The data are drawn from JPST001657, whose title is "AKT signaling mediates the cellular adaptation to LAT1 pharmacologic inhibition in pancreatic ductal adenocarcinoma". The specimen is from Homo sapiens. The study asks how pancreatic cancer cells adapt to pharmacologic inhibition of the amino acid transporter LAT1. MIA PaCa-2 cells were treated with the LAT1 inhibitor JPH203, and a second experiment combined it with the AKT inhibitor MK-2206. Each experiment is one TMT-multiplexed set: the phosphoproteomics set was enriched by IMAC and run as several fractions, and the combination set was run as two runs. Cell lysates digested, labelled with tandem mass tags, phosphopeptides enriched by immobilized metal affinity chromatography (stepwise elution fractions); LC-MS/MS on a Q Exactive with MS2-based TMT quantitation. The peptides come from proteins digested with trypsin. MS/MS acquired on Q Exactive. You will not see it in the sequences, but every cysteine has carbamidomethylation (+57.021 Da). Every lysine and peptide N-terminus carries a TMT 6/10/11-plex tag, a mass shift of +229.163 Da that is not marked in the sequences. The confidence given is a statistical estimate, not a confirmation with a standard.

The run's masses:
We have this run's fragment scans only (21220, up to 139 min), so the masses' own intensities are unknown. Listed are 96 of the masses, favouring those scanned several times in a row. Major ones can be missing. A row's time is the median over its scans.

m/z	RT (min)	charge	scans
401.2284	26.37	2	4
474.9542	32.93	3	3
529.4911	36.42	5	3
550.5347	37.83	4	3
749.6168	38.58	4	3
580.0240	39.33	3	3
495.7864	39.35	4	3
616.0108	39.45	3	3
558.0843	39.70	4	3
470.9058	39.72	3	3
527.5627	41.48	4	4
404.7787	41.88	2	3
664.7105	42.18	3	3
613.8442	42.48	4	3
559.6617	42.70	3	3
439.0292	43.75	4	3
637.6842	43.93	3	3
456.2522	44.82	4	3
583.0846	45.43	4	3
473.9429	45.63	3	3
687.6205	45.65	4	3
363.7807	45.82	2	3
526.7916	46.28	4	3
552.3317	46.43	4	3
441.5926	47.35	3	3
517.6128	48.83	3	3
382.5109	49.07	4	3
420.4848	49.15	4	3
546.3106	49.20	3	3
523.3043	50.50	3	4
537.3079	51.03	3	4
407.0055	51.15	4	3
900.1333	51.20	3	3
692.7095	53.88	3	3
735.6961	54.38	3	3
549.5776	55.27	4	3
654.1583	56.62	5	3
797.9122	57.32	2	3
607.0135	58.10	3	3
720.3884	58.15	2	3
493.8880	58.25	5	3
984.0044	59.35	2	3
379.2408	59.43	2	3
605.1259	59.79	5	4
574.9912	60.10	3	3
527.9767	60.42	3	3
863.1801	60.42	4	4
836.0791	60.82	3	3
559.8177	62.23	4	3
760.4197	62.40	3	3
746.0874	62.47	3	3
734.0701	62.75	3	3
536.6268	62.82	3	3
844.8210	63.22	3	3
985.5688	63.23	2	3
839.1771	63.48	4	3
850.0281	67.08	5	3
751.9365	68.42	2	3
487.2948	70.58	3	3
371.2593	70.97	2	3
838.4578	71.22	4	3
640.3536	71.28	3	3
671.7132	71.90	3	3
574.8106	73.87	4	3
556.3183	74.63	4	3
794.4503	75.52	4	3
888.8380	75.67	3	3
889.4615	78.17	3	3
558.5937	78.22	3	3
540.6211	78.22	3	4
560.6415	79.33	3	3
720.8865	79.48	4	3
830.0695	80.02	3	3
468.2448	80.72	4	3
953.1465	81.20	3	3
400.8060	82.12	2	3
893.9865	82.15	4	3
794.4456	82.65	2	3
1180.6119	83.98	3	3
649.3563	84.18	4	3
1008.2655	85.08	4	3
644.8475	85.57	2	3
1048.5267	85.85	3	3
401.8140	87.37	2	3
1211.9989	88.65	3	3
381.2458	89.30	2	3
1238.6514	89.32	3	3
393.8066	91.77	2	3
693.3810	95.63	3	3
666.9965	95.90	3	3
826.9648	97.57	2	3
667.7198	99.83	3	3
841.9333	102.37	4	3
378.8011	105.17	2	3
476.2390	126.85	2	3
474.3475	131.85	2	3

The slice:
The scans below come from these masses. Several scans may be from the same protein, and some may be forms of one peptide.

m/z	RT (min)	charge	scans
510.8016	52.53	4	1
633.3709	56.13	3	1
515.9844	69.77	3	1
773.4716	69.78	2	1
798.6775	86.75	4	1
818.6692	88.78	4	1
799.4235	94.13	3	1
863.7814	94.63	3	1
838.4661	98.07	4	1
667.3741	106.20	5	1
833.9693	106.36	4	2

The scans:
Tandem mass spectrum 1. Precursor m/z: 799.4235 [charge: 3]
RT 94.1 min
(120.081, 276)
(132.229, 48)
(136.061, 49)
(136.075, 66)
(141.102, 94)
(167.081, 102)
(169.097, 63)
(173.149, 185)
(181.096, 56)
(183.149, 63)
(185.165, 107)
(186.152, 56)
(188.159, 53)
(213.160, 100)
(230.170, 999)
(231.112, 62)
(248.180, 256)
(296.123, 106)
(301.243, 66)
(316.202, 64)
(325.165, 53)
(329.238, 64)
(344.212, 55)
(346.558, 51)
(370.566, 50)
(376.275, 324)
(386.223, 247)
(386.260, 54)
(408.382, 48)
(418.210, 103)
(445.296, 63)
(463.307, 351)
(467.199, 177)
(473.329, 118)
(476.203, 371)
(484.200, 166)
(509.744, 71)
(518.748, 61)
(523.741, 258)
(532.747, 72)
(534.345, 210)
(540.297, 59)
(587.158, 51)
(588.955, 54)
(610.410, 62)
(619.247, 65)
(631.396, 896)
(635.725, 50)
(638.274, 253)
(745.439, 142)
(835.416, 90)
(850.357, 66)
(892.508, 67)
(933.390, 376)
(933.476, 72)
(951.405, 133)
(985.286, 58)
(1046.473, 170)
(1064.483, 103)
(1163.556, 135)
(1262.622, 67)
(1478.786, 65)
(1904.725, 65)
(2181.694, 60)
Peak labels: 376.275 [y1 +K], 463.307 [y2 +S], 534.345 [y3 +A], 631.396 [y4 +P], 316.202 [y4^2+], 745.439 [y5 +N], 892.508 [y6 +F], 484.200 [b2 +SS(ph)], 638.274 [b4 +PG], 850.357 [b6 +PD], 951.405 [b7 +T], 1064.483 [b8 +L], 1163.556 [b9 +V], 1262.622 [b10 +V], 445.296 [y2-H2O], 386.223 [b2-H3PO4], 540.297 [b4-H3PO4], 933.390 [b7-H2O], 1046.473 [b8-H2O], 141.102 [PA-CO internal], 169.097 [PA internal], 185.165 [LV-CO internal], 213.160 [LV internal], 120.081 [immonium F], 230.170 [cleaved tag]
Possible peptides:
#1 SS(ph)PGPDTLVVLEFNPASK, 0.95
From: Katanin-interacting protein (KATNIP, O60303)

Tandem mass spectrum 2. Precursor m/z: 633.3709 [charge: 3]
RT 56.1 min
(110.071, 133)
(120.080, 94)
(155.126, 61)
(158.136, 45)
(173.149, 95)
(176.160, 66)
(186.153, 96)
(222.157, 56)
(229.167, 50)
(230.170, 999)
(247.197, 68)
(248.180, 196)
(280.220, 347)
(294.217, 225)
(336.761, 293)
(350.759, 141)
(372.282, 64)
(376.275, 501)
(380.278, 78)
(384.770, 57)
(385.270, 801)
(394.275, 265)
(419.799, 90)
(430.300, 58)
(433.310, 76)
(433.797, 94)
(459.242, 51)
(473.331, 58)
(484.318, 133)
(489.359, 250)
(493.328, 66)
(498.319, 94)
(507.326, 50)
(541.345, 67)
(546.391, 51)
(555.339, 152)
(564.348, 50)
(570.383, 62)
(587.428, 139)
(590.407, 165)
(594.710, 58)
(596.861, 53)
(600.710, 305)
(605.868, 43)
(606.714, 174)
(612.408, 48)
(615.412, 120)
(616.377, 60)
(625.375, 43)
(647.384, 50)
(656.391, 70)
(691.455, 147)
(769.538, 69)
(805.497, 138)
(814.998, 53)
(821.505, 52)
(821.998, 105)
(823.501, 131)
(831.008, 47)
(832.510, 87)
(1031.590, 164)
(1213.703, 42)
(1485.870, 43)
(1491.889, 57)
Peak labels: 376.275 [y1 +K], 489.359 [y2 +L], 590.407 [y3 +T], 691.455 [y4 +T], 805.497 [y5 +N], 1031.590 [y7 +PE], 587.428 [b1 +K], 294.217 [b1^2+], 350.759 [b2^2+ +L], 1213.703 [y9-H3PO4], 769.538 [b3-H3PO4], 385.270 [b3-H3PO4^2+], 433.797 [b4-H3PO4^2+], 498.319 [b5-H3PO4^2+], 555.339 [b6-H3PO4^2+], 605.868 [b7-H3PO4^2+], 656.391 [b8-H3PO4^2+], 600.710 [prec-H3PO4^3+], 230.170 [cleaved tag]
Possible peptides:
#1 KLS(ph)PENTTLK, 0.99
From: DNA excision repair protein ERCC-6-like 2 (ERCC6L2, Q5T890)

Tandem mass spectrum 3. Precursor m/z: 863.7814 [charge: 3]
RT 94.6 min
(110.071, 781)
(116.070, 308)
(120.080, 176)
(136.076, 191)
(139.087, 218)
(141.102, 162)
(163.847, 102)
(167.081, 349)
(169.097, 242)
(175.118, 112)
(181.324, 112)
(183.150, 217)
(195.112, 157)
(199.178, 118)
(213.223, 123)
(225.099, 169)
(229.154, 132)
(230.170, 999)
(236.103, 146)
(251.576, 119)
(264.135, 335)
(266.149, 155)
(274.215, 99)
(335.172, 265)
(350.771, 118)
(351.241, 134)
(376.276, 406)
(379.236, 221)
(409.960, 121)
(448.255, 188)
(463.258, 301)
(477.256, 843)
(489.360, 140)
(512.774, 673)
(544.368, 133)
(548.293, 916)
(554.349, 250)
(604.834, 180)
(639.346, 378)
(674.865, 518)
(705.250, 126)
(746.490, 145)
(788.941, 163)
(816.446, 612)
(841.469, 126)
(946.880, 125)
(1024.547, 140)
Peak labels: 116.070 [y1 +P], 229.154 [y2 +L], 554.349 [b3 +NPL], 816.446 [b5 +FD], 477.256 [b6^2+ +H], 1024.547 [b7 +A], 512.774 [b7^2+], 548.293 [b8^2+ +A], 604.834 [b9^2+ +L], 379.236 [y4-H2O], 639.346 [b10-H3PO4^2+], 674.865 [b11-H3PO4^2+], 141.102 [AP-CO internal], 169.097 [AP internal], 195.112 [PP internal], 266.149 [PAP internal], 110.071 [immonium H], 120.080 [immonium F], 230.170 [cleaved tag]
Possible peptides:
#1 NPLFDHAALS(ph)APLPAPSSPPALP, 0.80
#2 NPLFDHAALSAPLPAPSS(ph)PPALP, 0.05
The peaks do not settle the modification site.
From: Neural proliferation differentiation and control protein 1 (NPDC1, Q9NQX5)

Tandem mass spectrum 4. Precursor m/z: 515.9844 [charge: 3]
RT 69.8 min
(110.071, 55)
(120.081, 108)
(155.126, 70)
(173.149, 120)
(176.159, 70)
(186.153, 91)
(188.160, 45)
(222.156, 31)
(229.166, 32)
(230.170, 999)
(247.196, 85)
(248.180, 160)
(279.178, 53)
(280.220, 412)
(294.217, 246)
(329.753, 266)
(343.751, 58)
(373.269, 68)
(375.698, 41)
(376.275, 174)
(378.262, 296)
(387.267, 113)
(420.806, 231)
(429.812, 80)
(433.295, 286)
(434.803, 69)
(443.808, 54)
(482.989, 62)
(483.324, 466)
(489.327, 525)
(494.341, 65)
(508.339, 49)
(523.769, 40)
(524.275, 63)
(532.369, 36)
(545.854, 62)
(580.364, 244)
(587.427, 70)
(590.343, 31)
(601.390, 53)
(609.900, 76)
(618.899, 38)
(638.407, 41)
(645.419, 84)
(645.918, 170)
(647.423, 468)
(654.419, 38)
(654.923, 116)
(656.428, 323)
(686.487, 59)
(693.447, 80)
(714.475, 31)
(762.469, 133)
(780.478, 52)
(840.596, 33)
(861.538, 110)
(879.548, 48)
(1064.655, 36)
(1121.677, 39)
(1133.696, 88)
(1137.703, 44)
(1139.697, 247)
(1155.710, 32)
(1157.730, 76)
Peak labels: 376.275 [y1 +K], 433.295 [y2 +G], 580.364 [y3 +F], 693.447 [y4 +L], 587.427 [b1 +K], 294.217 [b1^2+], 343.751 [b2^2+ +V], 762.469 [y5-H3PO4], 861.538 [y6-H3PO4], 378.262 [b3-H3PO4^2+], 434.803 [b4-H3PO4^2+], 508.339 [b5-H3PO4^2+], 483.324 [prec-H3PO4^3+], 120.081 [immonium F], 230.170 [cleaved tag]
Possible peptides:
#1 KVS(ph)LFGK, 0.99
From: Kinetochore protein NDC80 homolog (NDC80, O14777)

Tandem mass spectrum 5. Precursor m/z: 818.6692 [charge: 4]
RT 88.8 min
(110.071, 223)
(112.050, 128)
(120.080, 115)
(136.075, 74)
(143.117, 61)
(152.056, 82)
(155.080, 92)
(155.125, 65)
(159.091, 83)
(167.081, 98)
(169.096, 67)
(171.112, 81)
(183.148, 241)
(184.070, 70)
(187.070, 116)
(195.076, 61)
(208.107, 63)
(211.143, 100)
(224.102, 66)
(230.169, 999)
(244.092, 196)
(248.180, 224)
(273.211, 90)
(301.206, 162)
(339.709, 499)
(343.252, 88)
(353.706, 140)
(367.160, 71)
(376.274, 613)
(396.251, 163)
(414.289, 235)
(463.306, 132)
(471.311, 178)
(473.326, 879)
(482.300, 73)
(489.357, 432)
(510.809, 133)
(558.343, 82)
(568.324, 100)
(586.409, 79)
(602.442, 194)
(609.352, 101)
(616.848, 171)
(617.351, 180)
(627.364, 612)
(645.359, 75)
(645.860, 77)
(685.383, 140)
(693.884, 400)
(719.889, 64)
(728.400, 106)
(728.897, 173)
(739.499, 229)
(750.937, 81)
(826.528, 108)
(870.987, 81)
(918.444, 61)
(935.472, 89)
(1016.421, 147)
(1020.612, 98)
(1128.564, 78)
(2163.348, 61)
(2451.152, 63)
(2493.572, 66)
Peak labels: 376.274 [y1 +K], 489.357 [y2 +L], 602.442 [y3 +L], 739.499 [y4 +H], 826.528 [y5 +S], 482.300 [y6^2+ +H], 1020.612 [y7 +G], 510.809 [y7^2+], 568.324 [y8^2+ +N(deam)], 616.848 [y9^2+ +P], 645.359 [y10^2+ +G], 693.884 [y11^2+ +P], 301.206 [b1 +A], 414.289 [b2 +I], 471.311 [b3 +G], 558.343 [b4 +S], 935.472 [b7 +S(ph)PL], 728.400 [y12-H2O^2+], 627.364 [b5-H3PO4], 273.211 [a1], 143.117 [IG-CO internal], 155.080 [PG internal], 171.112 [IG internal], 183.148 [PL-CO internal], 187.070 [GE internal], 211.143 [PL internal], 244.092 [GEG internal], 367.160 [PGPN(deam) internal], 110.071 [immonium H], 230.169 [cleaved tag], 617.351 [y9^2+ M+1], 645.860 [y10^2+ M+1], 728.897 [y12-H2O^2+ M+1]
Possible peptides:
#1 AIGSS(ph)PLGS(ph)GEGLLGLSPGPN(deam)GHSHLLK, 0.90
From: Isoform 2 of Ribonucleoprotein PTB-binding 1 (RAVER1, Q8IY67-2) (or a close relative)

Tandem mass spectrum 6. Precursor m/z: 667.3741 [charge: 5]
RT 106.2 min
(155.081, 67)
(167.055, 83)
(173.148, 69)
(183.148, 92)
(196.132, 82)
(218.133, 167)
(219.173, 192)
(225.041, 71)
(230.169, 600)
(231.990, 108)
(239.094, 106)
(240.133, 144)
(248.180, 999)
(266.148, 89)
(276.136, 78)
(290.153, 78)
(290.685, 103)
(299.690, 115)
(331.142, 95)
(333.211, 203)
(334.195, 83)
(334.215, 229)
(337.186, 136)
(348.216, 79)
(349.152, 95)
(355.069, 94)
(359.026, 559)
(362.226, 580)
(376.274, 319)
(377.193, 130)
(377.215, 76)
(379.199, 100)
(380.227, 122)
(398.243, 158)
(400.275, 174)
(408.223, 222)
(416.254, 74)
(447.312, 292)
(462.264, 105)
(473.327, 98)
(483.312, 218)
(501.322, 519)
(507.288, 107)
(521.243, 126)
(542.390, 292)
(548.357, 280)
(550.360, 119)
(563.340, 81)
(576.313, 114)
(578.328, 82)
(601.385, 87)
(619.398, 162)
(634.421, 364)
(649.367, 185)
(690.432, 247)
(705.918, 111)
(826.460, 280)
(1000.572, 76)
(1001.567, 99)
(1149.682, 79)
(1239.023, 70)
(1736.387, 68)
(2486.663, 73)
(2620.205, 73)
Peak labels: 376.274 [y1 +K], 447.312 [y2 +A], 548.357 [y3 +T], 619.398 [y4 +A], 690.432 [y5 +A], 400.275 [b2 +AV], 501.322 [b3 +T], 826.460 [b6 +PPM], 1149.682 [b9 +PLL], 601.385 [y4-H2O], 483.312 [b3-H2O], 473.327 [a3], 240.133 [PAA internal], 266.148 [PPA internal], 337.186 [PPAA internal], 408.223 [PPAAA internal], 507.288 [PPAAAV internal], 649.367 [PPMPLL internal], 230.169 [cleaved tag]
Possible peptides:
#1 AVTPPMPLLT(ph)PATPGGLPPAAAVAAAAATAK, 0.65
#2 AVTPPMPLLTPAT(ph)PGGLPPAAAVAAAAATAK, 0.25
The peaks do not settle the modification site.
From: Poly(U)-binding-splicing factor PUF60 (PUF60, Q9UHX1)

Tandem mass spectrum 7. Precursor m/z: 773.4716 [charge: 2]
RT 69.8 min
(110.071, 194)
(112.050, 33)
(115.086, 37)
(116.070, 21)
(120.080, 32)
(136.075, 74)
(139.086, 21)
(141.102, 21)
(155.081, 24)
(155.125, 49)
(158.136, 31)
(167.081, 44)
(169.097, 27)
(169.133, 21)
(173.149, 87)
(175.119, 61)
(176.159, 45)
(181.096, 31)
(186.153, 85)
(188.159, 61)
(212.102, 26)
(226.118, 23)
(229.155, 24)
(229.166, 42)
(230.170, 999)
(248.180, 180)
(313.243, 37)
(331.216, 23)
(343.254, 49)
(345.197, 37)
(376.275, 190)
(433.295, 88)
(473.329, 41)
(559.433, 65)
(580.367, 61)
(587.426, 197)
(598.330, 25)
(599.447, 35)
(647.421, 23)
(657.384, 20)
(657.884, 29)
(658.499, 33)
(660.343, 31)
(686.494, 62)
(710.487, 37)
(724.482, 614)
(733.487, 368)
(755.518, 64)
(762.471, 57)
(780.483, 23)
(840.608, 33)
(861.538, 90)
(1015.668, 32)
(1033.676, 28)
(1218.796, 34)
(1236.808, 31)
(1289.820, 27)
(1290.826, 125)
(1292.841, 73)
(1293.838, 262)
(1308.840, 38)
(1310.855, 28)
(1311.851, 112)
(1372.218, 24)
Same neutral mass as scan 4, at another charge and at about the same time. Recurring here: scan 4's b1, y1, y2 and y3.
Peak labels: 376.275 [y1 +K], 433.295 [y2 +G], 580.367 [y3 +F], 587.426 [b1 +K], 686.494 [b2 +V], 762.471 [y5-H3PO4], 861.538 [y6-H3PO4], 755.518 [b3-H3PO4], 1015.668 [b5-H3PO4], 559.433 [a1], 658.499 [a2], 724.482 [prec-H3PO4^2+], 120.080 [immonium F], 230.170 [cleaved tag]
Possible peptides:
#1 KVS(ph)LFGK, 0.99
From: Kinetochore protein NDC80 homolog (NDC80, O14777)

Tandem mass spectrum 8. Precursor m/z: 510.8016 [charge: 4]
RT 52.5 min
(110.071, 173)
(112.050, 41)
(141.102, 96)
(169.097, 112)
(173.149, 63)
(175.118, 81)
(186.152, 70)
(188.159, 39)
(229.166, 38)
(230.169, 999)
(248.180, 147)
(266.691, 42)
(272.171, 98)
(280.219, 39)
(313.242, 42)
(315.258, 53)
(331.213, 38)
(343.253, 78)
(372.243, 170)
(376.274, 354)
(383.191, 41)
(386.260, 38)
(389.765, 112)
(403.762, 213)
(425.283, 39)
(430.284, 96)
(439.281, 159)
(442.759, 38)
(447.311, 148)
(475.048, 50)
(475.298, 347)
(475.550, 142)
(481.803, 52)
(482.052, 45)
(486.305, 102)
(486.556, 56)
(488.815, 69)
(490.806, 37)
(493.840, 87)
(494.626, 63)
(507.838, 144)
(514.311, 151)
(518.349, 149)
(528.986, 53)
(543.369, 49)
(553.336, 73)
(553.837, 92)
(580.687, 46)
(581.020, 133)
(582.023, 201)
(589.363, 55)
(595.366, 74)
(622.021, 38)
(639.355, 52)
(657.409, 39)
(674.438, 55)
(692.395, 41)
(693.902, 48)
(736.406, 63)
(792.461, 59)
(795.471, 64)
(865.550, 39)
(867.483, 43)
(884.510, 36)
Peak labels: 376.274 [y1 +K], 266.691 [y2^2+ +R], 331.213 [y3^2+ +E], 692.395 [y7^2+], 343.253 [b1 +L], 430.284 [b2 +S], 543.369 [b3 +I], 657.409 [b4 +N], 507.838 [b5^2+ +K], 315.258 [a1], 486.305 [prec-H3PO4^4+], 230.169 [cleaved tag], 486.556 [prec-H3PO4^4+ M+1]
Possible peptides:
#1 LSINKPTS(ph)ERK, 0.65
#2 LSINKPT(ph)SERK, 0.30
The peaks do not settle the modification site.
From: Kinetochore protein NDC80 homolog (NDC80, O14777)

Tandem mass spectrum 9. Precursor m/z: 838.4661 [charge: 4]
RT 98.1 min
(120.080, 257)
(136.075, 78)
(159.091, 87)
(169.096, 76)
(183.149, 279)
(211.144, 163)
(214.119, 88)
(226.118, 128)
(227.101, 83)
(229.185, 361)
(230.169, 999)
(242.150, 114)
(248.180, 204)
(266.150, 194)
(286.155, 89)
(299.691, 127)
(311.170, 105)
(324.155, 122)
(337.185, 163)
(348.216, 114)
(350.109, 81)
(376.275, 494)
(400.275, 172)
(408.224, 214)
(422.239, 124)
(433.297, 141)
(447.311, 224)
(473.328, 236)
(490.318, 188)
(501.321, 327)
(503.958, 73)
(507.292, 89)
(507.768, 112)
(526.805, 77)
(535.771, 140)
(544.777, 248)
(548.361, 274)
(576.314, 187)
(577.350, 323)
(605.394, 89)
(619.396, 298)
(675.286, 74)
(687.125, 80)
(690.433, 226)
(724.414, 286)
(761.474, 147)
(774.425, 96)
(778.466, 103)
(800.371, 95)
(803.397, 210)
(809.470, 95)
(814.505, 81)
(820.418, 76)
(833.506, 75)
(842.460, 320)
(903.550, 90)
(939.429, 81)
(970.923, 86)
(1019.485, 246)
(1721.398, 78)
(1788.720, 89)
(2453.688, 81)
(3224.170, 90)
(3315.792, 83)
Peak labels: 376.275 [y1 +K], 447.311 [y2 +A], 548.361 [y3 +T], 619.396 [y4 +A], 690.433 [y5 +A], 761.474 [y6 +A], 903.550 [y8 +AA], 400.275 [b2 +AV], 501.321 [b3 +T], 842.460 [b6 +PPM(ox)], 814.505 [y7-H2O], 778.466 [b6-CH4SO], 473.328 [a3], 214.119 [AAA internal], 242.150 [AAV internal], 266.150 [PPA internal], 311.170 [PAAA internal], 337.185 [PPAA internal], 350.109 [T(ph)PA internal], 408.224 [PPAAA internal], 422.239 [PGGLP internal], 507.292 [PPAAAV internal], 230.169 [cleaved tag]
Possible peptides:
#1 AVTPPM(ox)PLLT(ph)PATPGGLPPAAAVAAAAATAK with an M+2 precursor, 0.65
#2 AVTPPM(ox)PLLTPAT(ph)PGGLPPAAAVAAAAATAK with an M+2 precursor, 0.25
The peaks do not settle the modification site.
From: Poly(U)-binding-splicing factor PUF60 (PUF60, Q9UHX1)

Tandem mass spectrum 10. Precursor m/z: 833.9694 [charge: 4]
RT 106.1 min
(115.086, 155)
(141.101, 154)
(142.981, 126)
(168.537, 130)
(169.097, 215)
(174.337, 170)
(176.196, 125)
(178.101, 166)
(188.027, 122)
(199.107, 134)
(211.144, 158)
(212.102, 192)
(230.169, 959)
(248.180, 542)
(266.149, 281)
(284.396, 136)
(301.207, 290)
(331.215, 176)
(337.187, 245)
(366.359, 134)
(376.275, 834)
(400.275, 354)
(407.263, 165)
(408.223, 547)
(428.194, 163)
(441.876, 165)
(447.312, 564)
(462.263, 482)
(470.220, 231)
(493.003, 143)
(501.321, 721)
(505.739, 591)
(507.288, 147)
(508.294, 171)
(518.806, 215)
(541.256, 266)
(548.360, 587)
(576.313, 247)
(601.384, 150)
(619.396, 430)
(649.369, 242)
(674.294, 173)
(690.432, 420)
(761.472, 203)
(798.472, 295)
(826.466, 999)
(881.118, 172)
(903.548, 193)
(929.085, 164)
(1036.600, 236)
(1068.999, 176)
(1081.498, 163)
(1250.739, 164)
Peak labels: 376.275 [y1 +K], 447.312 [y2 +A], 548.360 [y3 +T], 619.396 [y4 +A], 690.432 [y5 +A], 761.472 [y6 +A], 903.548 [y8 +AA], 301.207 [b1 +A], 400.275 [b2 +V], 501.321 [b3 +T], 826.466 [b6 +PPM], 1036.600 [b8 +PL], 1250.739 [b10 +LT], 601.384 [y4-H2O], 798.472 [a6], 212.102 [PGG internal], 266.149 [PPA internal], 337.187 [PPAA internal], 408.223 [PPAAA internal], 507.288 [PPAAAV internal], 649.369 [PPMPLL internal], 230.169 [cleaved tag]
Possible peptides:
#1 AVTPPMPLLTPAT(ph)PGGLPPAAAVAAAAATAK, 0.75
#2 AVTPPMPLLT(ph)PATPGGLPPAAAVAAAAATAK, 0.15
The peaks do not settle the modification site.
From: Poly(U)-binding-splicing factor PUF60 (PUF60, Q9UHX1)

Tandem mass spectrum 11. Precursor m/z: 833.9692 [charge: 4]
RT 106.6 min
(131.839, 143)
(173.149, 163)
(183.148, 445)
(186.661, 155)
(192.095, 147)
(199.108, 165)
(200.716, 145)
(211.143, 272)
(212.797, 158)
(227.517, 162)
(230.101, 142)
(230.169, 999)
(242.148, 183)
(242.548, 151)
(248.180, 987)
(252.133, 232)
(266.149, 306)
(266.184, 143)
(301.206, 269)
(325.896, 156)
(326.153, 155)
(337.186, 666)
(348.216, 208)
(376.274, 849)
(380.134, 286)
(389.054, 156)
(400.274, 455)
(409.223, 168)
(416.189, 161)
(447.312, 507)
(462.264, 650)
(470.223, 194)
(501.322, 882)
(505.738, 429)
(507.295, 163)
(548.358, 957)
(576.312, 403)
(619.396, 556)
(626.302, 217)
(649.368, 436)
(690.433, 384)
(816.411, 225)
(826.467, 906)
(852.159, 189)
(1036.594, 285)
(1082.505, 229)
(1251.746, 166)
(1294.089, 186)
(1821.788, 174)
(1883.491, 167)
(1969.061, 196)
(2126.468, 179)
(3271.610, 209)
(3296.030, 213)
Peak labels: 376.274 [y1 +K], 447.312 [y2 +A], 548.358 [y3 +T], 619.396 [y4 +A], 690.433 [y5 +A], 301.206 [b1 +A], 400.274 [b2 +V], 501.322 [b3 +T], 826.467 [b6 +PPM], 1036.594 [b8 +PL], 242.148 [AAV internal], 266.149 [PPA internal], 326.153 [PPM internal], 337.186 [PPAA internal], 649.368 [PPMPLL internal], 230.169 [cleaved tag]
Possible peptides:
#1 AVTPPMPLLT(ph)PATPGGLPPAAAVAAAAATAK, 0.70
#2 AVTPPMPLLTPAT(ph)PGGLPPAAAVAAAAATAK, 0.15
The peaks do not settle the modification site.
From: Poly(U)-binding-splicing factor PUF60 (PUF60, Q9UHX1)

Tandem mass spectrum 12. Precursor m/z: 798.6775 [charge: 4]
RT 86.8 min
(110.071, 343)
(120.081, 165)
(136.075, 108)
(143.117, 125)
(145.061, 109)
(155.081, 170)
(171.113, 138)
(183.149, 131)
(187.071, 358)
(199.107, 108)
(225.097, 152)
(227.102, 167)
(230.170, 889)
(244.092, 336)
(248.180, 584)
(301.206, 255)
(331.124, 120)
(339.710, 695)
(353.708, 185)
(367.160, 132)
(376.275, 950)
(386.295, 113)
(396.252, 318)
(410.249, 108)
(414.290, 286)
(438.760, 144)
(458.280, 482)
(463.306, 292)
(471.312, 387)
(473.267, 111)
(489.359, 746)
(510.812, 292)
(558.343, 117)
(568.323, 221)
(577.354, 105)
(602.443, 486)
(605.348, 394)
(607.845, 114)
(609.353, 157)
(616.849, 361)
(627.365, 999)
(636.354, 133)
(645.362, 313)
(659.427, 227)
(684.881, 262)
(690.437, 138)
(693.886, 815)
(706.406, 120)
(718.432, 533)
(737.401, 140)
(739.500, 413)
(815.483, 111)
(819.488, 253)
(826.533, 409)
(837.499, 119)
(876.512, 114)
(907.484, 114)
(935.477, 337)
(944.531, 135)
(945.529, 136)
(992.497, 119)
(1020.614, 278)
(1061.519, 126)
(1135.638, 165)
Relative to scan 5, the neutral mass is about 79.97 Da lighter. The peaks in common include scan 5's y4, y5, y7, y7^2+, y8^2+, y9^2+, y10^2+ and y11^2+.
Peak labels: 376.275 [y1 +K], 489.359 [y2 +L], 602.443 [y3 +L], 739.500 [y4 +H], 826.533 [y5 +S], 1020.614 [y7 +GH], 510.812 [y7^2+], 1135.638 [y8 +N(deam)], 568.323 [y8^2+], 616.849 [y9^2+ +P], 645.362 [y10^2+ +G], 693.886 [y11^2+ +P], 737.401 [y12^2+ +S], 301.206 [b1 +A], 414.290 [b2 +I], 471.312 [b3 +G], 558.343 [b4 +S], 935.477 [b7 +S(ph)PL], 992.497 [b8 +G], 607.845 [y9-H2O^2+], 636.354 [y10-H2O^2+], 684.881 [y11-H2O^2+], 627.365 [b5-H3PO4], 837.499 [b7-H3PO4], 1061.519 [b9-H2O], 386.295 [a2], 907.484 [a7], 143.117 [IG-CO internal], 145.061 [GS internal], 155.081 [PG internal], 171.113 [IG internal], 187.071 [GE internal], 225.097 [HS internal], 244.092 [GEG internal], 331.124 [GSGE internal], 367.160 [PGPN(deam) internal], 110.071 [immonium H], 230.170 [cleaved tag]
Possible peptides:
#1 AIGSS(ph)PLGSGEGLLGLSPGPN(deam)GHSHLLK, 0.90
From: Isoform 2 of Ribonucleoprotein PTB-binding 1 (RAVER1, Q8IY67-2) (or a close relative)

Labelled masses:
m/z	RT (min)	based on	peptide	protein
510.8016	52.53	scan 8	LSINKPTS(ph)ERK (site uncertain)	NDC80
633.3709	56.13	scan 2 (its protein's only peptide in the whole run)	KLS(ph)PENTTLK	ERCC6L2 (rests on one peptide)
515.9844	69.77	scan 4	KVS(ph)LFGK	NDC80
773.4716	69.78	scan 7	KVS(ph)LFGK	NDC80
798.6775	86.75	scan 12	AIGSS(ph)PLGSGEGLLGLSPGPN(deam)GHSHLLK	RAVER1 (or a close relative)
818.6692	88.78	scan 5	AIGSS(ph)PLGS(ph)GEGLLGLSPGPN(deam)GHSHLLK	RAVER1 (or a close relative)
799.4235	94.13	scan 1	SS(ph)PGPDTLVVLEFNPASK	KATNIP
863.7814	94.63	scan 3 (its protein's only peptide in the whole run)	NPLFDHAALS(ph)APLPAPSSPPALP (site uncertain)	NPDC1 (rests on one peptide)
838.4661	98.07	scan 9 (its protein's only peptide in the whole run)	AVTPPM(ox)PLLT(ph)PATPGGLPPAAAVAAAAATAK with an M+2 precursor (site uncertain)	PUF60 (rests on one peptide)
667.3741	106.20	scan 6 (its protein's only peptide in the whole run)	AVTPPMPLLT(ph)PATPGGLPPAAAVAAAAATAK (site uncertain)	PUF60 (rests on one peptide)
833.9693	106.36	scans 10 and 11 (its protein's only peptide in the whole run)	AVTPPMPLLTPAT(ph)PGGLPPAAAVAAAAATAK (site uncertain)	PUF60 (rests on one peptide)

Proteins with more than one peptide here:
- Scans 4, 7 and 8: 2 peptides of Kinetochore protein NDC80 homolog (NDC80, O14777). These scans cover residues 43-59 of its 642 residues.